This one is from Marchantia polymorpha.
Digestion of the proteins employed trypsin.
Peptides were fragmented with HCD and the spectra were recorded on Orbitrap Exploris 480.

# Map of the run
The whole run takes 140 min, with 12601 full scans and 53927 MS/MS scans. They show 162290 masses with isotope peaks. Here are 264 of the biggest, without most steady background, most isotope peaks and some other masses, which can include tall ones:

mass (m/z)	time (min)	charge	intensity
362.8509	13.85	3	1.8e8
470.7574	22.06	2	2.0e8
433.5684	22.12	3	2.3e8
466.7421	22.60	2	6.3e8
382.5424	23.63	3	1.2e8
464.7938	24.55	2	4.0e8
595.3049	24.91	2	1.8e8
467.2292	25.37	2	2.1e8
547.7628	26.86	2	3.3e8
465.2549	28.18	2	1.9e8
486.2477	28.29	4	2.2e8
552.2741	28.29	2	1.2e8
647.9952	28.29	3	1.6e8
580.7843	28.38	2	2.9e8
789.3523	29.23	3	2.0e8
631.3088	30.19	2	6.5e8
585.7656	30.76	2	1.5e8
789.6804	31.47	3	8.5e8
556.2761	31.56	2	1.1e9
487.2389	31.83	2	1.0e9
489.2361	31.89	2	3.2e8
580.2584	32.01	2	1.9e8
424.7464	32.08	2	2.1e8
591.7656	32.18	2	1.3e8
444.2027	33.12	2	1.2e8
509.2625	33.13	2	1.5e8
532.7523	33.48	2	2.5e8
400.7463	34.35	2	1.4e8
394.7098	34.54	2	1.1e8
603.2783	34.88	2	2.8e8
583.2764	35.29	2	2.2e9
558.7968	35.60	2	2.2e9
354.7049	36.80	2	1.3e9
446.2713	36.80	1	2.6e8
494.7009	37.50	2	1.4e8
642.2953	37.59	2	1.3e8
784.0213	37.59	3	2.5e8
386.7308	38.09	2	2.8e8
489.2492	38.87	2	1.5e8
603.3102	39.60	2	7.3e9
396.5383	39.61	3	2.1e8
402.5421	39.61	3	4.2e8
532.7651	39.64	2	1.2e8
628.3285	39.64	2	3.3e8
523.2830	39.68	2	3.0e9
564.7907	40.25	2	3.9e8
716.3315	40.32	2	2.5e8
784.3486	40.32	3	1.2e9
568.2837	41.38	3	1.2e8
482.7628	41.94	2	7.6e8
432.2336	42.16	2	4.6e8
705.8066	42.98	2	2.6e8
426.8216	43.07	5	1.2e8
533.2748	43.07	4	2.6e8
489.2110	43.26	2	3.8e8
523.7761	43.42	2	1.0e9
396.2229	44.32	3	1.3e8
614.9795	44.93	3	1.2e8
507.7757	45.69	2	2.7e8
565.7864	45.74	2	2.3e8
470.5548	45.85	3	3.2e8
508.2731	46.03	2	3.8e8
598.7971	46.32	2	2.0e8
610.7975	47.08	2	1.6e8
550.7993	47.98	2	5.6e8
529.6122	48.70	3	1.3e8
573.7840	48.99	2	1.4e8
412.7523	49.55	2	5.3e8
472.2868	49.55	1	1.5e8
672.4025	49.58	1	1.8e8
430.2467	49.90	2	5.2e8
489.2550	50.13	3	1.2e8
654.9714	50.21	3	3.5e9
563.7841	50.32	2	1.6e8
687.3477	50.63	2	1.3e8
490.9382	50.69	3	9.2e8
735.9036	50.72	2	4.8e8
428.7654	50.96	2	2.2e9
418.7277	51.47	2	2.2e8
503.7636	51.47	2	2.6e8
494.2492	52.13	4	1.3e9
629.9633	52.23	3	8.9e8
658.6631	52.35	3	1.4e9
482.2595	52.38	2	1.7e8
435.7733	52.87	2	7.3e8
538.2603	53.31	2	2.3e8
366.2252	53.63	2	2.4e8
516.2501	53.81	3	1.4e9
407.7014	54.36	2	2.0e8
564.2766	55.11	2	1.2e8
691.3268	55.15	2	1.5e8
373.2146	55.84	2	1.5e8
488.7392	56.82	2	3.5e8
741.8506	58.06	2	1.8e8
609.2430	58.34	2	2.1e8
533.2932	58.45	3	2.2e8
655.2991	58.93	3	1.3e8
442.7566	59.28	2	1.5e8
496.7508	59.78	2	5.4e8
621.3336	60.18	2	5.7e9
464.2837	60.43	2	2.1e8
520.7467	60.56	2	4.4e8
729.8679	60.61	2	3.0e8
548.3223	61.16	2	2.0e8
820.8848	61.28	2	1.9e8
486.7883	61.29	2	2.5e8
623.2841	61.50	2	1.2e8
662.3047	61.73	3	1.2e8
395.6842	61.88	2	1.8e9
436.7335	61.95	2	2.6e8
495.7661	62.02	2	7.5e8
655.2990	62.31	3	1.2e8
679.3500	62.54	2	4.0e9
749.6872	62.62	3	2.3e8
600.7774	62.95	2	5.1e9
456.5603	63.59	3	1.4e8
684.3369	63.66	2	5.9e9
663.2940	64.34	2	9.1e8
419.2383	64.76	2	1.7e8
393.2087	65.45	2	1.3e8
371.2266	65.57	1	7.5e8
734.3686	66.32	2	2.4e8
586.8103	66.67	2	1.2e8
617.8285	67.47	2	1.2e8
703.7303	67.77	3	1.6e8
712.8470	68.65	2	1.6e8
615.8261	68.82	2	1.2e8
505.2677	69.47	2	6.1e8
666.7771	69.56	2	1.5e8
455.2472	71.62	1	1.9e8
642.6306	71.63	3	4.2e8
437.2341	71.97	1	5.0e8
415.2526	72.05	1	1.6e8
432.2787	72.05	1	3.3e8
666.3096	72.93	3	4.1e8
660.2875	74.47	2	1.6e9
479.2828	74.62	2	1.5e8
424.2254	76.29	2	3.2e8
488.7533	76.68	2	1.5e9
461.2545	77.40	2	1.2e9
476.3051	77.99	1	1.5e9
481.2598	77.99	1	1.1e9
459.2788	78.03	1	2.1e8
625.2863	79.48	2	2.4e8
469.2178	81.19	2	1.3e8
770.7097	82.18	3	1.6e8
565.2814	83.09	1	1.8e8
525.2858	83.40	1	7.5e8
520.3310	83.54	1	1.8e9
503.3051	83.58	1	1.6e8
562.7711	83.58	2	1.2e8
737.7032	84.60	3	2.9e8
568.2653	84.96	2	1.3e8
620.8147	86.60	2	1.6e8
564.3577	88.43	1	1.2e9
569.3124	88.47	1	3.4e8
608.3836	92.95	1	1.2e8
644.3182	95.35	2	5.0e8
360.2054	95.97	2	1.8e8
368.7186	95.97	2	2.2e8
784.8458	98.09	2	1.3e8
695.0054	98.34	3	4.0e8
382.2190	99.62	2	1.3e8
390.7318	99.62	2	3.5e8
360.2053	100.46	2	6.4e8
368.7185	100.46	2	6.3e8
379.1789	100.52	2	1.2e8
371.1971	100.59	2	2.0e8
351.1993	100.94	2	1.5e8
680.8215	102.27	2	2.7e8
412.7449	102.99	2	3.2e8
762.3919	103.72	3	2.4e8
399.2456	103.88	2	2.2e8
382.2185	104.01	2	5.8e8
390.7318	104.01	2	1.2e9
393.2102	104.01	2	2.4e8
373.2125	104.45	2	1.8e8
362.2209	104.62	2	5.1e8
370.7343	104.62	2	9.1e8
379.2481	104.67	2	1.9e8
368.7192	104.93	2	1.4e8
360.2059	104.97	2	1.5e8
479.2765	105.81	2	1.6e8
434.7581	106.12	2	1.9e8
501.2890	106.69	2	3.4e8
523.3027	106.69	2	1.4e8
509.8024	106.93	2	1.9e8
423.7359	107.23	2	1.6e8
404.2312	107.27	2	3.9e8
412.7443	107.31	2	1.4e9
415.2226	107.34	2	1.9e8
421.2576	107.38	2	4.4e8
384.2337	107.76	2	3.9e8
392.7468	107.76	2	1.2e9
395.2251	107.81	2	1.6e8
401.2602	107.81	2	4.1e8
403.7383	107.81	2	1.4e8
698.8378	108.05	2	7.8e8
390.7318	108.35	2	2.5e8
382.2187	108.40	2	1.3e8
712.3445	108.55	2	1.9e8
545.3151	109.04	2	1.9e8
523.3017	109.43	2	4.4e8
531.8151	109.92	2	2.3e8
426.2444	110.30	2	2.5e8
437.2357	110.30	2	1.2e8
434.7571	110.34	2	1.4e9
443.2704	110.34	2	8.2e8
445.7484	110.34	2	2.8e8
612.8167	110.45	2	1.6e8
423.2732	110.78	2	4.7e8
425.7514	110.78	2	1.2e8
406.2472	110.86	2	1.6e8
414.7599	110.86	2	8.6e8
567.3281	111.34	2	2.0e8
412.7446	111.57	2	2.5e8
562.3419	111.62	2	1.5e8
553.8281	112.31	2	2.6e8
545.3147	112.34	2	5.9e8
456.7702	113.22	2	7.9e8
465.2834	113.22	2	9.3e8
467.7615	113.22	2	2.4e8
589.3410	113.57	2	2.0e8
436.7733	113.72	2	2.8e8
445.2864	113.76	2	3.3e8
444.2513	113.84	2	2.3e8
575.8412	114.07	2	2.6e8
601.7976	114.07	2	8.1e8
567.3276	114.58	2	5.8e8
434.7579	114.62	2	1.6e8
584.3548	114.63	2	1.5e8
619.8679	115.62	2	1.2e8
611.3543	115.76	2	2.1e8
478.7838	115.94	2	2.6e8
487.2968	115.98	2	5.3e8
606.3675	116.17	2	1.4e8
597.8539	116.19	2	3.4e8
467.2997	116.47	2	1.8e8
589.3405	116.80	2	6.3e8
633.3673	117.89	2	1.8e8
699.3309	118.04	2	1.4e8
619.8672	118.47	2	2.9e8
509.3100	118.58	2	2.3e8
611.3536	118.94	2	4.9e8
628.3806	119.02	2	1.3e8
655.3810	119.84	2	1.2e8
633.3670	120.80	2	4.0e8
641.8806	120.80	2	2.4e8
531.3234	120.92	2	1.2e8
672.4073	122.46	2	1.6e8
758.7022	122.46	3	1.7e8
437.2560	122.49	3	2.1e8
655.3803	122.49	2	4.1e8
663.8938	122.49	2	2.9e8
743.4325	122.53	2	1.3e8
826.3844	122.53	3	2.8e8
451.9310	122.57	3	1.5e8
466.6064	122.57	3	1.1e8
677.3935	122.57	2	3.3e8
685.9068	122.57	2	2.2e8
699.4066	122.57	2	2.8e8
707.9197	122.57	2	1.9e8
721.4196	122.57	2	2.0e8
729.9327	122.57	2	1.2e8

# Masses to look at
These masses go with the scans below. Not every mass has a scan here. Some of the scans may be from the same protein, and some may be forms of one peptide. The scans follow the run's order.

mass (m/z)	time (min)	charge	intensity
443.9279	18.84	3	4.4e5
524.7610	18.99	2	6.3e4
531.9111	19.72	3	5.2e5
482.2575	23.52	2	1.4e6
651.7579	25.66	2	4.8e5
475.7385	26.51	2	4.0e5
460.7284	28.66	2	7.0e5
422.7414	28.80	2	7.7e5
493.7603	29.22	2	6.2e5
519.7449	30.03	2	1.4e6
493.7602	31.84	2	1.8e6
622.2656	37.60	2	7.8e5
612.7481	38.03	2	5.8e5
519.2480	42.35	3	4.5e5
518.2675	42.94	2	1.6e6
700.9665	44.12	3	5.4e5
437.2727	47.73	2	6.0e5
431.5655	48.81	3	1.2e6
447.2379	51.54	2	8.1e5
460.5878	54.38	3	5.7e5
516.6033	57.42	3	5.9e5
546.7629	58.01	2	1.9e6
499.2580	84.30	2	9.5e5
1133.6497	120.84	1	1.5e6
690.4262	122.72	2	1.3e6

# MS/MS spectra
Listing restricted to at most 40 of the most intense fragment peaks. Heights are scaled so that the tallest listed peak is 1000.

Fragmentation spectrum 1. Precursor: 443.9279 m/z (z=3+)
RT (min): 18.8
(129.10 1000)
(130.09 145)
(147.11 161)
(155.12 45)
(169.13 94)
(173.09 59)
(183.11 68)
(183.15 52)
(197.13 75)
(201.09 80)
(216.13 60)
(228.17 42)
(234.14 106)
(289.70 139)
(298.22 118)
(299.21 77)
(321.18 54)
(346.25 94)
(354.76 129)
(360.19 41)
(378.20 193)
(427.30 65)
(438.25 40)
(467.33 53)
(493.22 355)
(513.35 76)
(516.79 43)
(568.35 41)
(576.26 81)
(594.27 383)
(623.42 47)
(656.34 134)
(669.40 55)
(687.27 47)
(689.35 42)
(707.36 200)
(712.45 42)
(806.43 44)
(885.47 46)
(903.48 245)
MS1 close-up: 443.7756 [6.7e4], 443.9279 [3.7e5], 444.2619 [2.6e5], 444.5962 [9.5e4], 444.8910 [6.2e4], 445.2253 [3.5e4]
Identified fragments:
147.11: y1 +K
234.14: y2 +S
321.18: y3 +S
378.20: y4 +G
493.22: y5 +N[+0.9840]
594.27: y6 +T
707.36: y7 +L
806.43: y8 +V
903.48: y9 +P
299.21: b3 +KAV
427.30: b4 +K
623.42: b6 +PV
129.10: y1-H2O
130.09: y1-NH3
216.13: y2-H2O
360.19: y4-H2O
576.26: y6-H2O
689.35: y7-H2O
885.47: y9-H2O
183.11: b2-NH3
438.25: p-NH3^3
169.13: internal PV-CO
197.13: internal PV
228.17: internal VK
Candidates, best first:
  KAVKPVLTN[+0.9840]GSSK: 99%
From: Srp40 C-terminal domain-containing protein (Mp_7g14560, A0AAF6BZL0)

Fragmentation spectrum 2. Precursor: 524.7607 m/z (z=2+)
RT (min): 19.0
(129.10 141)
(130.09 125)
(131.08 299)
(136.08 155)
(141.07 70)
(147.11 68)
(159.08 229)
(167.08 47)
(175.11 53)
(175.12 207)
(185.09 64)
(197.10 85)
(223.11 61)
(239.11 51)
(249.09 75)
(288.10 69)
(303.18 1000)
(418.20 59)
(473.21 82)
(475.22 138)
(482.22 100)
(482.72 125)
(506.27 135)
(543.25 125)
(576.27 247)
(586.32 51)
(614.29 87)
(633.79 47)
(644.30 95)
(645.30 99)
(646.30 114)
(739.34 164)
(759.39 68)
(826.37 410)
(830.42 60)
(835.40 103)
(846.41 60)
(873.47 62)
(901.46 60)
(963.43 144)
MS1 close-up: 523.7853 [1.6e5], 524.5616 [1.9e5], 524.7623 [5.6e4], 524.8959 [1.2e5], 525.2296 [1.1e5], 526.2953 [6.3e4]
Identified fragments:
175.12: y1 +R
506.27: y4 +APY
835.40: y7 +AEE
418.20: y7^2
543.25: b5
614.29: b6 +A
197.10: b2-NH3
136.08: imm(Y)
Candidates, best first:
  GRAEEAPYR: 95%
From: AAA+ ATPase domain-containing protein (AXG93_1923s1250, A0A176VCD4)
Looks chimeric with: GTM[+15.9949]TTTHSYTGDQR (3+), giving b2 159.08, y2 303.18, y4 475.22, y5 576.27, y6 739.34, y7 826.37, y8 963.43

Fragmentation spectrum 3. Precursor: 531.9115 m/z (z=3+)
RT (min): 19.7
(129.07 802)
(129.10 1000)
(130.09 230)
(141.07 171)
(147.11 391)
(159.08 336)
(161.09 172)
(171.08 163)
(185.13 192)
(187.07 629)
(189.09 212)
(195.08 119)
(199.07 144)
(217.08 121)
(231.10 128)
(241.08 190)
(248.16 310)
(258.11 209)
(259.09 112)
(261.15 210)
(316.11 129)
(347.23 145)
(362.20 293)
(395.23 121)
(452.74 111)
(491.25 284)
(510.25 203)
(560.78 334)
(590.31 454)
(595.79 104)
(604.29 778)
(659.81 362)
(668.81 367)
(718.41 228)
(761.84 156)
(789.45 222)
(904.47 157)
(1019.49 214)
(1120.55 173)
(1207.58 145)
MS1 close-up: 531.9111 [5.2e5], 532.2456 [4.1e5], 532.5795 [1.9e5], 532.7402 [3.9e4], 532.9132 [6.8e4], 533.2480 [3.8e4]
Identified fragments:
147.11: y1 +K
261.15: y2 +N
362.20: y3 +T
491.25: y4 +E
590.31: y5 +V
718.41: y6 +K
789.45: y7 +A
395.23: y7^2
904.47: y8 +D
452.74: y8^2
1019.49: y9 +D
510.25: y9^2
1120.55: y10 +T
560.78: y10^2
1207.58: y11 +S
604.29: y11^2
668.81: y12^2 +E
761.84: y14^2 +GE
129.07: b2 +AG
258.11: b3 +E
129.10: y1-H2O
130.09: y1-NH3
659.81: y12-H2O^2
159.08: internal GE-CO
161.09: internal ST-CO
171.08: internal ST-H2O
187.07: internal GE
189.09: internal ST
199.07: internal ES-H2O
217.08: internal ES
231.10: internal ET
241.08: internal EE-H2O
259.09: internal EE
316.11: internal GEE
Candidates, best first:
  AGEESTDDAKVETNK: 99%
From: HTH La-type RNA-binding domain-containing protein (Mp_1g04820, A0AAF6ALK2)

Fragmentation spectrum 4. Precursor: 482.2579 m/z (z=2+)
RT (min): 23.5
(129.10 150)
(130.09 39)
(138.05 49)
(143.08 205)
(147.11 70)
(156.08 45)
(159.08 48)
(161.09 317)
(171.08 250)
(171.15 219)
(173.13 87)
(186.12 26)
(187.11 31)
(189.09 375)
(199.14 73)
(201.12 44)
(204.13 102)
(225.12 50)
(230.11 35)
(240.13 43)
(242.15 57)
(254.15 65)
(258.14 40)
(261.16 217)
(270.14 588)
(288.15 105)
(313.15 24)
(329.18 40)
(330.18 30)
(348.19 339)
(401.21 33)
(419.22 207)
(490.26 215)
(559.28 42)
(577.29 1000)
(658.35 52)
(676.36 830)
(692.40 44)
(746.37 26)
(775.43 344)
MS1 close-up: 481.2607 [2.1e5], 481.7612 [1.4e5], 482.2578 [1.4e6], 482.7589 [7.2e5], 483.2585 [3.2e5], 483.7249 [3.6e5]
Identified fragments:
147.11: y1 +K
204.13: y2 +G
261.16: y3 +G
348.19: y4 +S
419.22: y5 +A
490.26: y6 +A
577.29: y7 +S
676.36: y8 +V
775.43: y9 +V
189.09: b2 +ST
288.15: b3 +V
129.10: y1-H2O
130.09: y1-NH3
186.12: y2-H2O
187.11: y2-NH3
330.18: y4-H2O
401.21: y5-H2O
559.28: y7-H2O
658.35: y8-H2O
171.08: b2-H2O
270.14: b3-H2O
161.09: a2
143.08: internal AA
159.08: internal SA
171.15: internal VV-CO
173.13: internal TV-CO
199.14: internal VV
201.12: internal TV
230.11: internal SAA
240.13: internal VSA-H2O
258.14: internal VSA
329.18: internal VSAA
Candidates, best first:
  STVVSAASGGK: 99%
From: Srp40 C-terminal domain-containing protein (Mp_7g14560, A0AAF6BZL0)

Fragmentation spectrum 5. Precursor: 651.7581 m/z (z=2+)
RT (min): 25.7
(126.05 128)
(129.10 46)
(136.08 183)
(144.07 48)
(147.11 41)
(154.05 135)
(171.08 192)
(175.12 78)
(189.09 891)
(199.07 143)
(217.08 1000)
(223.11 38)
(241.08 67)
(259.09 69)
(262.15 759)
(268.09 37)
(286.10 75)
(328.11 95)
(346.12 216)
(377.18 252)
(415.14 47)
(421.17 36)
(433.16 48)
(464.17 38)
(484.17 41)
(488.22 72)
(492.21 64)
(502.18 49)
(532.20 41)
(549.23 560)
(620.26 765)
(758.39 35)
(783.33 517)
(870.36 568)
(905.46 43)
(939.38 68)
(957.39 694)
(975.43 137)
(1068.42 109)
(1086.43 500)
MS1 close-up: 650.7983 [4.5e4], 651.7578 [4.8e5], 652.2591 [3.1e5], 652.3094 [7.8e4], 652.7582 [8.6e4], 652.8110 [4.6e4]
Identified fragments:
175.12: y1 +R
262.15: y2 +S
377.18: y3 +D
492.21: y4 +D
549.23: y5 +G
620.26: y6 +A
783.33: y7 +Y
870.36: y8 +S
957.39: y9 +S
1086.43: y10 +E
217.08: b2 +SE
346.12: b3 +E
433.16: b4 +S
532.20: y5-NH3
939.38: y9-H2O
1068.42: y10-H2O
199.07: b2-H2O
328.11: b3-H2O
415.14: b4-H2O
502.18: b5-H2O
189.09: a2
241.08: internal EE-H2O
259.09: internal EE
136.08: imm(Y)
Candidates, best first:
  SEESSYAGDDSR: 99%
From: MLO-like protein (MLO, A0AAF6BDU1)

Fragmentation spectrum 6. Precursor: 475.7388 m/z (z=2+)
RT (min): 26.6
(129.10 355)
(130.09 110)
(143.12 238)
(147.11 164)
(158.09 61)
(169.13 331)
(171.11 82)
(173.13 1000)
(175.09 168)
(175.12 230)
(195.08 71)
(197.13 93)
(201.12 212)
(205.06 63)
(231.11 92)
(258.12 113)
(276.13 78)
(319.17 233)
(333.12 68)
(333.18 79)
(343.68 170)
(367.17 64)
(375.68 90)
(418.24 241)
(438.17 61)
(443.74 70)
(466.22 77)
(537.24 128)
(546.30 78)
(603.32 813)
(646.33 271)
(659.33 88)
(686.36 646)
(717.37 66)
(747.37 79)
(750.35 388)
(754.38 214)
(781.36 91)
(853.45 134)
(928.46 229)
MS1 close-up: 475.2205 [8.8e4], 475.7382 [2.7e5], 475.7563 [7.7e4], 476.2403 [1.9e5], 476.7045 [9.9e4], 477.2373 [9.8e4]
Identified fragments:
175.12: y1 +R
319.17: y3 +GS
418.24: y4 +V
546.30: y5 +Q
603.32: y6 +G
750.35: y7 +M[+15.9949]
375.68: y7^2
201.12: b2 +SL
158.09: y1-NH3
686.36: y7-CH4SO
343.68: y7-CH4SO^2
367.17: y7-NH3^2
173.13: a2
443.74: p-CH4SO^2
205.06: internal M[+15.9949]G
333.12: internal M[+15.9949]GQ
Candidates, best first:
  SLM[+15.9949]GQVGSR: 99%
From: Conserved oligomeric Golgi complex subunit 1 (Mp_3g08300, A0AAF6AYM8)

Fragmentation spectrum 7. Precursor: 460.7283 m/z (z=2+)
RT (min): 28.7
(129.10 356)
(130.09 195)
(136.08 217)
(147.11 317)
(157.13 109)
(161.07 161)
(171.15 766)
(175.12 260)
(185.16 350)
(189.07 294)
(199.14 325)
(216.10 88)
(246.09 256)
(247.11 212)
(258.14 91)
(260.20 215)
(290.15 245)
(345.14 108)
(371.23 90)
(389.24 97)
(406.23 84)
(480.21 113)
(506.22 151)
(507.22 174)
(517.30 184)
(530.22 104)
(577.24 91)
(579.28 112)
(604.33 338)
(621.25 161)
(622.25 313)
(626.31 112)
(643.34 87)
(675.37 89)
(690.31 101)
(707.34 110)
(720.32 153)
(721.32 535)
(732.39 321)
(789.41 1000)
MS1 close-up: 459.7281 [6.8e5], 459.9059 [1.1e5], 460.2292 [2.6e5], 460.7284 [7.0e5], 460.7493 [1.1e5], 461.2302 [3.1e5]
Identified fragments:
147.11: y1 +K
260.20: y2 +L
389.24: y3 +E
517.30: y5 +GA
604.33: y6 +S
675.37: y7 +A
732.39: y8 +G
789.41: y9 +G
189.07: b2 +MG
246.09: b3 +G
129.10: y1-H2O
130.09: y1-NH3
371.23: y3-H2O
161.07: a2
216.10: internal GAS
345.14: internal SGAE
Candidates, best first:
  MGGASGAELK: 99%
From: AAA+ ATPase domain-containing protein (AXG93_1923s1250, A0A176VCD4)

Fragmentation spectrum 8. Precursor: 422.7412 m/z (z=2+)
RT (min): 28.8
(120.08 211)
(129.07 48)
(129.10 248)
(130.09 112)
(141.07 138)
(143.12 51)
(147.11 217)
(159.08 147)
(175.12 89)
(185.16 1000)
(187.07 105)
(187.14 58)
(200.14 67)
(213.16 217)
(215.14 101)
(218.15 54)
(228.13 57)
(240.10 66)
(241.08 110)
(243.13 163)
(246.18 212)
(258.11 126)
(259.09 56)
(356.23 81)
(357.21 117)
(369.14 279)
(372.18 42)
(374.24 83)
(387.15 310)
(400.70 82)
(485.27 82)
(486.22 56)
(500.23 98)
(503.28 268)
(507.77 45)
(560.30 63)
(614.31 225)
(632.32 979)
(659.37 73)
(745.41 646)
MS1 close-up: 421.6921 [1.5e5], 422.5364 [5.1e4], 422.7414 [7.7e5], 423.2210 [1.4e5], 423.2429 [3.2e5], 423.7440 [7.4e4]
Identified fragments:
147.11: y1 +K
246.18: y2 +V
374.24: y3 +Q
503.28: y4 +E
632.32: y5 +E
745.41: y6 +L
213.16: b2 +VL
129.10: y1-H2O
130.09: y1-NH3
356.23: y3-H2O
357.21: y3-NH3
485.27: y4-H2O
614.31: y5-H2O
185.16: a2
200.14: internal QV-CO
215.14: internal LE-CO
228.13: internal QV
240.10: internal EQ-H2O
241.08: internal EE-H2O
243.13: internal LE
258.11: internal EQ
259.09: internal EE
369.14: internal EEQ-H2O
372.18: internal LEE
387.15: internal EEQ
486.22: internal EEQV
500.23: internal LEEQ
Candidates, best first:
  VLEEQVK: 99%
From: Phospholipid-transporting ATPase (AXG93_2278s1440, A0A176WGP7)

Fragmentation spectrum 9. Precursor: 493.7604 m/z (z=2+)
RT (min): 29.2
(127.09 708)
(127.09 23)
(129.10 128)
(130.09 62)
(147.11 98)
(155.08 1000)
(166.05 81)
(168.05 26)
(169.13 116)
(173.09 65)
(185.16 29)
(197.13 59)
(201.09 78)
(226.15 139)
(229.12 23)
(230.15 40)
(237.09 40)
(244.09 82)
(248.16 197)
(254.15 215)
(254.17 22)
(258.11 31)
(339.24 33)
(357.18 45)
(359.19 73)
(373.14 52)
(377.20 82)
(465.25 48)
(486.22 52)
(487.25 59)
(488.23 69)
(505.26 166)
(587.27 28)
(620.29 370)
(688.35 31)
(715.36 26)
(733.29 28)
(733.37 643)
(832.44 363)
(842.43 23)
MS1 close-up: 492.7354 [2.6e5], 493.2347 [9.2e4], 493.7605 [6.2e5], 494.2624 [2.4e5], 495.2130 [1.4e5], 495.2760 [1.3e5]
Identified fragments:
147.11: y1 +K
248.16: y2 +T
377.20: y3 +E
505.26: y4 +Q
620.29: y5 +D
733.37: y6 +I
832.44: y7 +V
465.25: y8^2 +P
155.08: b2 +GP
254.15: b3 +V
129.10: y1-H2O
130.09: y1-NH3
230.15: y2-H2O
359.19: y3-H2O
487.25: y4-H2O
488.23: y4-NH3
715.36: y6-H2O
127.09: a2
226.15: a3
169.13: internal PV-CO
197.13: internal PV
229.12: internal ID
244.09: internal DQ
258.11: internal QE
357.18: internal IDQ
373.14: internal DQE
486.22: internal IDQE
Candidates, best first:
  GPVIDQETK: 99%
From: AAA+ ATPase domain-containing protein (AXG93_312s1050, A0A176W931)

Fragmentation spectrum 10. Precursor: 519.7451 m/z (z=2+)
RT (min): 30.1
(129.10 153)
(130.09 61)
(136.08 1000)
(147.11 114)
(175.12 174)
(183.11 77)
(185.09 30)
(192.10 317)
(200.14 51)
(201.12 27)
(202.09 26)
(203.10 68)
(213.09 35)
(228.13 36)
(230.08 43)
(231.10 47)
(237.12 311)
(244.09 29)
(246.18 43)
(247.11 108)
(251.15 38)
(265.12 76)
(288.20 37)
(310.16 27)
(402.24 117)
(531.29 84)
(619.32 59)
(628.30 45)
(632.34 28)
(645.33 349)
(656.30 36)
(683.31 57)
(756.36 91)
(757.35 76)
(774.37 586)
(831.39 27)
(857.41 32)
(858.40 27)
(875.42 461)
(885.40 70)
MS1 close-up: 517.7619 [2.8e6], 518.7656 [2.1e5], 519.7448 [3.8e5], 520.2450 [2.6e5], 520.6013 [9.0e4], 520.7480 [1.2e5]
Identified fragments:
175.12: y1 +R
288.20: y2 +L
402.24: y3 +N
531.29: y4 +E
645.33: y5 +N
774.37: y6 +E
875.42: y7 +T
265.12: b2 +YT
628.30: y5-NH3
756.36: y6-H2O
757.35: y6-NH3
857.41: y7-H2O
858.40: y7-NH3
247.11: b2-H2O
237.12: a2
200.14: internal NL-CO
203.10: internal TE-CO
213.09: internal TE-H2O
228.13: internal NL
231.10: internal TE
244.09: internal EN
136.08: imm(Y)
Candidates, best first:
  YTENENLR: 99%
From: Conserved oligomeric Golgi complex subunit 1 (Mp_3g08300, A0AAF6AYM8)

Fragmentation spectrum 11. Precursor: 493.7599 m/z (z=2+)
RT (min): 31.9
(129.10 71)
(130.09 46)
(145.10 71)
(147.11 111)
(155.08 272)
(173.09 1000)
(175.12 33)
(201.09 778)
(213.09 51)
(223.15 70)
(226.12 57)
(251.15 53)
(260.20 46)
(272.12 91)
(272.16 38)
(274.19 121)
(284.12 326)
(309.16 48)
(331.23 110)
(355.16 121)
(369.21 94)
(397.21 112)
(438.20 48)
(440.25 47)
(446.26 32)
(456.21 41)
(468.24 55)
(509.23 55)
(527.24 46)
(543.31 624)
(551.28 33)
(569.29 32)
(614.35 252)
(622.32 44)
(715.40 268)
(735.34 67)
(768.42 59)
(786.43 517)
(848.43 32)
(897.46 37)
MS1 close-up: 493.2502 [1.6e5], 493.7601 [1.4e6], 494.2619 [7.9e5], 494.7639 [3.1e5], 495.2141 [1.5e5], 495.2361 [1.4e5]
Identified fragments:
147.11: y1 +K
260.20: y2 +I
331.23: y3 +A
446.26: y4 +D
543.31: y5 +P
272.16: y5^2
614.35: y6 +A
715.40: y7 +T
786.43: y8 +A
201.09: b2 +AE
272.12: b3 +A
129.10: y1-H2O
130.09: y1-NH3
768.42: y8-H2O
897.46: y9-H2O
355.16: b4-H2O
173.09: a2
213.09: internal PD
284.12: internal APD
397.21: internal PDAI
Candidates, best first:
  AEATAPDAIK: 99%
From: Uncharacterized protein (AXG93_1923s1170, A0A176VE23)

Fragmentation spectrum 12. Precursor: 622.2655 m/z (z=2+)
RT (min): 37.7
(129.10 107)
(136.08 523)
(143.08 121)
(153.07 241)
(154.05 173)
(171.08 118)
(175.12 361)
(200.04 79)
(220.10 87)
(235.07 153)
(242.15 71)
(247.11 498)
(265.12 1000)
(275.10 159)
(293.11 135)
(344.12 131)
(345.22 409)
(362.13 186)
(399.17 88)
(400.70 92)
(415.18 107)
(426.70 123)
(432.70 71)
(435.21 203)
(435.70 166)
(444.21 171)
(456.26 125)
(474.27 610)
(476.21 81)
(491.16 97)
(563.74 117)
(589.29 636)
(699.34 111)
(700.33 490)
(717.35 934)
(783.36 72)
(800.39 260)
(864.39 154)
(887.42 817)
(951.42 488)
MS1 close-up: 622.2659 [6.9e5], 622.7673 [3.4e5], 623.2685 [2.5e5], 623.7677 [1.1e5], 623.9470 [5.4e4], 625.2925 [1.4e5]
Identified fragments:
175.12: y1 +R
345.22: y3 +GL
474.27: y4 +E
589.29: y5 +D
717.35: y6 +Q
864.39: y7 +M[+15.9949]
432.70: y7^2
951.42: y8 +S
476.21: y8^2
293.11: b2 +EY
456.26: y4-H2O
699.34: y6-H2O
700.33: y6-NH3
800.39: y7-CH4SO
400.70: y7-CH4SO^2
887.42: y8-CH4SO
444.21: y8-CH4SO^2
275.10: b2-H2O
362.13: b3-H2O
265.12: a2
235.07: internal SM[+15.9949]
415.18: internal DEGL
136.08: imm(Y)
Candidates, best first:
  EYSM[+15.9949]QDEGLR: 99%
From: MLO-like protein (MLO, A0AAF6BDU1)

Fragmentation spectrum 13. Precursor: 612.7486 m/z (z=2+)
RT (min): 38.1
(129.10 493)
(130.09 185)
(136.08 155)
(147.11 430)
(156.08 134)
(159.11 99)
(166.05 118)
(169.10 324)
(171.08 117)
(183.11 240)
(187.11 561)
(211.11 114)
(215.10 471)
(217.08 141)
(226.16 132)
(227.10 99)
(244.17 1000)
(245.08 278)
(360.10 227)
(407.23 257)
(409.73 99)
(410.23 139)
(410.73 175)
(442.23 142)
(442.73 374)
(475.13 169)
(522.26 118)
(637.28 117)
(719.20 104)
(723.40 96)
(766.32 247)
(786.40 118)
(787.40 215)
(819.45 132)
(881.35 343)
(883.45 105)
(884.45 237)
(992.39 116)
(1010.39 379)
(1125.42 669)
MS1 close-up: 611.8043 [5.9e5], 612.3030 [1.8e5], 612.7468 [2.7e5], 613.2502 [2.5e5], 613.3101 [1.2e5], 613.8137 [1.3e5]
Identified fragments:
147.11: y1 +K
244.17: y2 +P
407.23: y3 +Y
522.26: y4 +D
637.28: y5 +D
766.32: y6 +E
881.35: y7 +D
1010.39: y8 +E
1125.42: y9 +D
215.10: b2 +VD
129.10: y1-H2O
130.09: y1-NH3
226.16: y2-H2O
992.39: y8-H2O
187.11: a2
217.08: internal DE-CO
245.08: internal DE
360.10: internal DED
475.13: internal DEDD
136.08: imm(Y)
Candidates, best first:
  VDEDEDDYPK: 99%
From: HTH La-type RNA-binding domain-containing protein (Mp_1g04820, A0AAF6ALK2)

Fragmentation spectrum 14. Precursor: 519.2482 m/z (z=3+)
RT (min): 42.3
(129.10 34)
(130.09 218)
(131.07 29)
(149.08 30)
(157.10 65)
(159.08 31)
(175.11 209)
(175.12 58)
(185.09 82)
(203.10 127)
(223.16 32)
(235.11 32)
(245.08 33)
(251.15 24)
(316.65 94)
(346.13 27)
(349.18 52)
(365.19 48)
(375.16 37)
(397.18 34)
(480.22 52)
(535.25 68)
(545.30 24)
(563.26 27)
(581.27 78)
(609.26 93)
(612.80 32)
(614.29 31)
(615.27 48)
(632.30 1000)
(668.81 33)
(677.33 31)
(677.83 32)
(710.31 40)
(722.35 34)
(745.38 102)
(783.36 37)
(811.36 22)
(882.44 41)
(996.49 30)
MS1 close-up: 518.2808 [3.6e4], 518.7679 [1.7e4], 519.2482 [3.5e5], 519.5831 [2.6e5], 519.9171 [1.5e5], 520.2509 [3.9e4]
Identified fragments:
175.12: y1 +R
349.18: y3 +SS
535.25: y5 +GE
632.30: y6 +P
316.65: y6^2
745.38: y7 +I
882.44: y8 +H
996.49: y9 +N
612.80: y11^2 +DI
677.33: y12^2 +E
203.10: b2 +TT
811.36: b7
614.29: y6-H2O
615.27: y6-NH3
668.81: y12-NH3^2
185.09: b2-H2O
397.18: b7-H2O^2
175.11: a2
783.36: a7
223.16: internal HI-CO
245.08: internal ED
251.15: internal HI
346.13: internal TED
365.19: internal INH
480.22: internal DINH
677.83: y12^2+i
Candidates, best first:
  TTEDINHIPGESSR: 99%
From: AAA+ ATPase domain-containing protein (AXG93_312s1050, A0A176W931)

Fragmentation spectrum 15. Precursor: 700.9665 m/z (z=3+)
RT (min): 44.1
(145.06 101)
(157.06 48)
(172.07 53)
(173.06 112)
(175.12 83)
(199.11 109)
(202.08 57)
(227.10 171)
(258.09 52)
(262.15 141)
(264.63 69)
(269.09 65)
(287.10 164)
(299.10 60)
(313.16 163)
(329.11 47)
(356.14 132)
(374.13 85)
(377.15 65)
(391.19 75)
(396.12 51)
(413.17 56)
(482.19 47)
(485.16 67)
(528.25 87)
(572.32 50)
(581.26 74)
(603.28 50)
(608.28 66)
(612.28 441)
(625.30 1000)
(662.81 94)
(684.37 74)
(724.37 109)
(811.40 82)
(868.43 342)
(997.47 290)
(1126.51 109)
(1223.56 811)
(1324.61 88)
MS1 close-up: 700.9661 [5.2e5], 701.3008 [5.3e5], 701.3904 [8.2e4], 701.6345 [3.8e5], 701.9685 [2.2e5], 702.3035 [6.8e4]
Identified fragments:
175.12: y1 +R
262.15: y2 +S
391.19: y3 +E
528.25: y4 +H
264.63: y4^2
625.30: y5 +P
313.16: y5^2
724.37: y6 +V
811.40: y7 +S
868.43: y8 +G
997.47: y9 +E
1126.51: y10 +E
1223.56: y11 +P
612.28: y11^2
1324.61: y12 +T
662.81: y12^2
173.06: b2 +DG
287.10: b3 +N
374.13: b4 +S
608.28: y5-NH3
603.28: y11-H2O^2
269.09: b3-H2O
485.16: b6-NH3
145.06: a2
172.07: internal GN
199.11: internal TP
202.08: internal NS
227.10: internal PE
356.14: internal PEE
377.15: internal GSMT
Candidates, best first:
  DGNSGAGSMTPEEGSVPHESR: 99%
From: MLO-like protein (MLO, A0AAF6BDU1)

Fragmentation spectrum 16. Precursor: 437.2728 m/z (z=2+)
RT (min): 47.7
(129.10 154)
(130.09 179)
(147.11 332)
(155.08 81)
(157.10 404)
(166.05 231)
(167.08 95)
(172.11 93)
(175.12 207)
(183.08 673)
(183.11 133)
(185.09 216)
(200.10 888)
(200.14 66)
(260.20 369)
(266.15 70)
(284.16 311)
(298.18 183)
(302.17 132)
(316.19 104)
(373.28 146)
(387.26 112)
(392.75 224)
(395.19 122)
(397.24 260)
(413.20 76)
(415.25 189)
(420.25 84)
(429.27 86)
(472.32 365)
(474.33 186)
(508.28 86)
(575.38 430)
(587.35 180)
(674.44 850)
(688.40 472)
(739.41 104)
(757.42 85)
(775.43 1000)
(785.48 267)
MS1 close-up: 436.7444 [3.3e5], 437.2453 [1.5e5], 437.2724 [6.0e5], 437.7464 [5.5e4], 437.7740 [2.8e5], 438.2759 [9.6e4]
Identified fragments:
147.11: y1 +K
260.20: y2 +I
373.28: y3 +L
474.33: y4 +T
575.38: y5 +T
674.44: y6 +V
200.10: b2 +AQ
129.10: y1-H2O
130.09: y1-NH3
785.48: y7-NH3
392.75: y7-H2O^2
183.08: b2-NH3
172.11: a2
284.16: internal VTT-H2O
298.18: internal TTL-H2O
302.17: internal VTT
316.19: internal TTL
415.25: internal VTTL
429.27: internal TTLI
Candidates, best first:
  AQVTTLIK: 99%
From: Phospholipid-transporting ATPase (AXG93_2278s1440, A0A176WGP7)

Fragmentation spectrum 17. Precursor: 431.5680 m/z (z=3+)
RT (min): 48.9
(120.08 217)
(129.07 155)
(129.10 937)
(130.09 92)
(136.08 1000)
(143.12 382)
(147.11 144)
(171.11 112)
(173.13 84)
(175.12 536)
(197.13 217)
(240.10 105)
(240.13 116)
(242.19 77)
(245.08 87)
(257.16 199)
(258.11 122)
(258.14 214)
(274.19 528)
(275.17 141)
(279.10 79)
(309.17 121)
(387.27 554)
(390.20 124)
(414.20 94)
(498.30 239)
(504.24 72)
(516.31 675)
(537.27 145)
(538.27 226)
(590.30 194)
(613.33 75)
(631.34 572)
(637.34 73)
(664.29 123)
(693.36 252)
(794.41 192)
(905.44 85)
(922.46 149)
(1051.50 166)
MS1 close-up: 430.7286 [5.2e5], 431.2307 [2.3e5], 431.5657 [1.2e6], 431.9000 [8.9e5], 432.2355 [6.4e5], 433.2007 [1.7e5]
Identified fragments:
175.12: y1 +R
274.19: y2 +V
387.27: y3 +L
516.31: y4 +E
631.34: y5 +D
794.41: y6 +Y
922.46: y7 +Q
1051.50: y8 +E
590.30: y9^2 +K
242.19: b2 +IK
257.16: y2-NH3
498.30: y4-H2O
613.33: y5-H2O
240.10: internal EQ-H2O
240.13: internal KE-H2O
245.08: internal DE
258.11: internal EQ
258.14: internal KE
279.10: internal YD
136.08: imm(Y)
Candidates, best first:
  IKEQYDELVR: 90%
From: Uncharacterized protein (Mp_1g20470, A0AAF6ASA7)

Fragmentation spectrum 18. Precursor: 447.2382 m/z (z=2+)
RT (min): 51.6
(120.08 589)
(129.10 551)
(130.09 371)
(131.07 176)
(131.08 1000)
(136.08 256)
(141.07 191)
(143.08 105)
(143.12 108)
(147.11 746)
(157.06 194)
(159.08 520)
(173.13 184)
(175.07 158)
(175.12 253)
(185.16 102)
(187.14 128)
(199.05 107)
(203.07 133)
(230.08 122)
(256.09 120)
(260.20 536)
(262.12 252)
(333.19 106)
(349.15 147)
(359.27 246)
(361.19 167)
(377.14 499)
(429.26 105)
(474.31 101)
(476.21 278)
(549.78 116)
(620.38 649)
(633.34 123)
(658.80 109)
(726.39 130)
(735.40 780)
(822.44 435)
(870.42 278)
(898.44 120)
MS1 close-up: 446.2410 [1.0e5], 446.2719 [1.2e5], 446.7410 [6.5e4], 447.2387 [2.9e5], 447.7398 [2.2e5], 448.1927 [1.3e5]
Identified fragments:
147.11: y1 +K
260.20: y2 +I
359.27: y3 +V
620.38: y6 +GGF
735.40: y7 +D
822.44: y8 +S
159.08: b2 +AS
129.10: y1-H2O
130.09: y1-NH3
141.07: b2-H2O
256.09: b3-H2O
131.08: a2
175.07: internal SD-CO
203.07: internal SD
230.08: internal DGG
262.12: internal GGF
361.19: internal GGFV
377.14: internal DGGF
120.08: imm(F)
Candidates, best first:
  ASDGGFVIK: 99%
From: HTH La-type RNA-binding domain-containing protein (Mp_1g04820, A0AAF6ALK2)

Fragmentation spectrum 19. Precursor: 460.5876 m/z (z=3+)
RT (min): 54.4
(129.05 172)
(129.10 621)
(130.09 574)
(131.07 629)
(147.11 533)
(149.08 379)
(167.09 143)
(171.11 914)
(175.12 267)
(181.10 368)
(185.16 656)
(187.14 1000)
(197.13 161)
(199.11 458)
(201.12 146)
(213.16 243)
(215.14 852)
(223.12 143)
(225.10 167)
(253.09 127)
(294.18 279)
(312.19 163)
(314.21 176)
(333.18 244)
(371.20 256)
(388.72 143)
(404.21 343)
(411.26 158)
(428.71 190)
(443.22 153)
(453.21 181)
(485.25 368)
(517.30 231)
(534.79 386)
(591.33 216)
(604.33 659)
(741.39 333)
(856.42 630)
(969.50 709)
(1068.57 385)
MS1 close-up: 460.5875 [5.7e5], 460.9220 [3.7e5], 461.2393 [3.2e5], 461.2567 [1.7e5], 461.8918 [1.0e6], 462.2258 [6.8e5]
Identified fragments:
147.11: y1 +K
333.18: y3 +GE
167.09: y3^2
404.21: y4 +A
517.30: y5 +I
604.33: y6 +S
741.39: y7 +H
371.20: y7^2
856.42: y8 +D
428.71: y8^2
969.50: y9 +I
485.25: y9^2
1068.57: y10 +V
534.79: y10^2
591.33: y11^2 +L
199.11: b2 +PT
312.19: b3 +L
411.26: b4 +V
388.72: b7^2 +IDH
129.10: y1-H2O
130.09: y1-NH3
181.10: b2-H2O
294.18: b3-H2O
171.11: a2
185.16: internal LV-CO
187.14: internal TL-CO
197.13: internal TL-H2O
201.12: internal SI
213.16: internal LV
215.14: internal TL
225.10: internal HS
253.09: internal DH
314.21: internal TLV
453.21: internal IDHS
Candidates, best first:
  PTLVIDHSIAGEK: 99%
From: AAA+ ATPase domain-containing protein (AXG93_312s1050, A0A176W931)

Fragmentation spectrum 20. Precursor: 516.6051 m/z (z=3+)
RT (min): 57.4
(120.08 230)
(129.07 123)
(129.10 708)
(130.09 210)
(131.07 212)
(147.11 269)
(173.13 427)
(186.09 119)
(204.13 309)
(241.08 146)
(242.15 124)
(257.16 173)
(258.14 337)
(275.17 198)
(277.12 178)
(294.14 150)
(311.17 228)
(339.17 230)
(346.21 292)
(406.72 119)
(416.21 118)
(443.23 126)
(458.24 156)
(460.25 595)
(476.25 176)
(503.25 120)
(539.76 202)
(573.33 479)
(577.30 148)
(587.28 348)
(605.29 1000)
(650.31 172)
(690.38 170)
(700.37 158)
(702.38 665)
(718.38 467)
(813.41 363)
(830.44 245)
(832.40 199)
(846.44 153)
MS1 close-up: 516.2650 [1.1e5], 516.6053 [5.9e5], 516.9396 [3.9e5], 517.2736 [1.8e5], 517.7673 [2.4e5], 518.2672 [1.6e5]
Identified fragments:
147.11: y1 +K
275.17: y2 +Q
346.21: y3 +A
460.25: y4 +N
573.33: y5 +I
702.38: y6 +E
830.44: y7 +Q
476.25: b4
605.29: b5 +E
718.38: b6 +L
846.44: b7 +Q
129.10: y1-H2O
130.09: y1-NH3
257.16: y2-H2O
258.14: y2-NH3
443.23: y4-NH3
813.41: y7-NH3
406.72: y7-H2O^2
458.24: b4-H2O
587.28: b5-H2O
294.14: b5-H2O^2
700.37: b6-H2O
577.30: a5
690.38: a6
186.09: internal NA
242.15: internal LQ
277.12: internal FE
120.08: imm(F)
Candidates, best first:
  KAFEELQEINAQK: 99%
From: HTH La-type RNA-binding domain-containing protein (Mp_1g04820, A0AAF6ALK2)

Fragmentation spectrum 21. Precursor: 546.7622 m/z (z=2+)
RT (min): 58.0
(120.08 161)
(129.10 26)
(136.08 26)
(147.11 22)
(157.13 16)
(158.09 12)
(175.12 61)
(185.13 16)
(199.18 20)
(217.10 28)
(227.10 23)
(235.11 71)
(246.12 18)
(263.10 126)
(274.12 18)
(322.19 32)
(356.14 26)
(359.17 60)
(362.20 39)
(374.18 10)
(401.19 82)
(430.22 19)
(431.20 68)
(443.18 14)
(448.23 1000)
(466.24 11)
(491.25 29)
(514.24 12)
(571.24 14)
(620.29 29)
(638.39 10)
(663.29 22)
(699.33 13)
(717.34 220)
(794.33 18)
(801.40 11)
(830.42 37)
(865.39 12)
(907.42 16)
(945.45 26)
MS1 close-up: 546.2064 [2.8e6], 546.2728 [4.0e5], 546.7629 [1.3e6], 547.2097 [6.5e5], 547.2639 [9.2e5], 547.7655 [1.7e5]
Identified fragments:
147.11: y1 +K
362.20: y3 +SQ
491.25: y4 +E
246.12: y4^2
620.29: y5 +E
717.34: y6 +P
359.17: y6^2
830.42: y7 +L
945.45: y8 +D
263.10: b2 +FD
129.10: y1-H2O
699.33: y6-H2O
235.11: a2
356.14: internal PEE
443.18: internal PEES
571.24: internal PEESQ
120.08: imm(F)
Candidates, best first:
  FDLPEESQK: 99%
From: HTH La-type RNA-binding domain-containing protein (Mp_1g04820, A0AAF6ALK2)

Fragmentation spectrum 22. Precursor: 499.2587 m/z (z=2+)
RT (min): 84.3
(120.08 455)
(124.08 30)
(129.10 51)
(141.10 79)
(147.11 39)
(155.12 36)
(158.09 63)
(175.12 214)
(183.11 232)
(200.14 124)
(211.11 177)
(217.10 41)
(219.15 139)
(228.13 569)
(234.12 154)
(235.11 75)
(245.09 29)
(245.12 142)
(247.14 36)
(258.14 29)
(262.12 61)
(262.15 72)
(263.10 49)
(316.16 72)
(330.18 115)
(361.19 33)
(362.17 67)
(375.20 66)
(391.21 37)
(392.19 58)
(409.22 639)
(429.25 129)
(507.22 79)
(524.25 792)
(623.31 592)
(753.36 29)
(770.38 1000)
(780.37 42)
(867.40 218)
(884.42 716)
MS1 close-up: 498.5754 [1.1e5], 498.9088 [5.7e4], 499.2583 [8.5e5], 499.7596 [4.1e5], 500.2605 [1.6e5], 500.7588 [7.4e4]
Identified fragments:
175.12: y1 +R
262.15: y2 +S
409.22: y3 +F
524.25: y4 +D
623.31: y5 +V
770.38: y6 +F
884.42: y7 +N
228.13: b2 +IN
375.20: b3 +F
158.09: y1-NH3
245.12: y2-NH3
391.21: y3-H2O
392.19: y3-NH3
507.22: y4-NH3
753.36: y6-NH3
867.40: y7-NH3
211.11: b2-NH3
200.14: a2
217.10: internal FS-H2O
219.15: internal FV-CO
234.12: internal NF-CO
235.11: internal FS
247.14: internal FV
262.12: internal NF
263.10: internal DF
361.19: internal NFV
362.17: internal FVD
120.08: imm(F)
Candidates, best first:
  INFVDFSR: 99%
From: HTH La-type RNA-binding domain-containing protein (Mp_1g04820, A0AAF6ALK2)

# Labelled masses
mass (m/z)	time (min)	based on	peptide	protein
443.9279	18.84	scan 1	KAVKPVLTN[+0.9840]GSSK	Srp40 C-terminal domain-containing protein (A0AAF6BZL0)
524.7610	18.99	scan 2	GRAEEAPYR	AAA+ ATPase domain-containing protein (A0A176VCD4)
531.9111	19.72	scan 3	AGEESTDDAKVETNK	HTH La-type RNA-binding domain-containing protein (A0AAF6ALK2)
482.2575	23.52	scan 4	STVVSAASGGK	Srp40 C-terminal domain-containing protein (A0AAF6BZL0)
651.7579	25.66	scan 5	SEESSYAGDDSR	MLO
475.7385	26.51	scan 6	SLM[+15.9949]GQVGSR	Conserved oligomeric Golgi complex subunit 1 (A0AAF6AYM8)
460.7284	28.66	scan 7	MGGASGAELK	AAA+ ATPase domain-containing protein (A0A176VCD4)
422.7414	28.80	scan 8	VLEEQVK	Phospholipid-transporting ATPase (A0A176WGP7)
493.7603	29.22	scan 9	GPVIDQETK	AAA+ ATPase domain-containing protein (A0A176W931)
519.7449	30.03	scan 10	YTENENLR	Conserved oligomeric Golgi complex subunit 1 (A0AAF6AYM8)
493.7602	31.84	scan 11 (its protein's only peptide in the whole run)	AEATAPDAIK	Uncharacterized protein (A0A176VE23) (rests on one peptide)
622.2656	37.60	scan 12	EYSM[+15.9949]QDEGLR	MLO
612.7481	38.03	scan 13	VDEDEDDYPK	HTH La-type RNA-binding domain-containing protein (A0AAF6ALK2)
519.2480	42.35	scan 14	TTEDINHIPGESSR	AAA+ ATPase domain-containing protein (A0A176W931)
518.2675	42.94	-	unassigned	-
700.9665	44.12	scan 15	DGNSGAGSMTPEEGSVPHESR	MLO
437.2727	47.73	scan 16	AQVTTLIK	Phospholipid-transporting ATPase (A0A176WGP7)
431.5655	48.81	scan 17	IKEQYDELVR	Uncharacterized protein (A0AAF6ASA7)
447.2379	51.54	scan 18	ASDGGFVIK	HTH La-type RNA-binding domain-containing protein (A0AAF6ALK2)
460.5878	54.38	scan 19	PTLVIDHSIAGEK	AAA+ ATPase domain-containing protein (A0A176W931)
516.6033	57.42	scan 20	KAFEELQEINAQK	HTH La-type RNA-binding domain-containing protein (A0AAF6ALK2)
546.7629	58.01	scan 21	FDLPEESQK	HTH La-type RNA-binding domain-containing protein (A0AAF6ALK2)
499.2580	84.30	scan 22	INFVDFSR	HTH La-type RNA-binding domain-containing protein (A0AAF6ALK2)
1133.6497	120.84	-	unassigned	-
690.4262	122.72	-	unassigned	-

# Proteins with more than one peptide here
- Scans 1 and 4: 2 peptides of Srp40 C-terminal domain-containing protein (Mp_7g14560, A0AAF6BZL0). These scans cover residues 122-134 and 526-536 of its 790 residues.
- Scans 2 and 7: 2 peptides of AAA+ ATPase domain-containing protein (AXG93_1923s1250, A0A176VCD4). These scans cover residues 131-139 and 484-493 of its 539 residues.
- Scans 3, 13, 18, 20, 21 and 22: 6 peptides of HTH La-type RNA-binding domain-containing protein (Mp_1g04820, A0AAF6ALK2). These scans cover residues 191-203, 218-227, 241-255, 288-295, 304-312 and 320-328 of its 422 residues.
- Scans 5, 12 and 15: 3 peptides of MLO-like protein (MLO, A0AAF6BDU1). These scans cover residues 479-511 and 529-538 of its 632 residues.
- Scans 6 and 10: 2 peptides of Conserved oligomeric Golgi complex subunit 1 (Mp_3g08300, A0AAF6AYM8). These scans cover residues 512-519 and 1071-1079 of its 1130 residues.
- Scans 8 and 16: 2 peptides of Phospholipid-transporting ATPase (AXG93_2278s1440, A0A176WGP7). These scans cover residues 758-764 and 828-835 of its 1279 residues.
- Scans 9, 14 and 19: 3 peptides of AAA+ ATPase domain-containing protein (AXG93_312s1050, A0A176W931). These scans cover residues 128-140, 160-173 and 213-221 of its 1040 residues.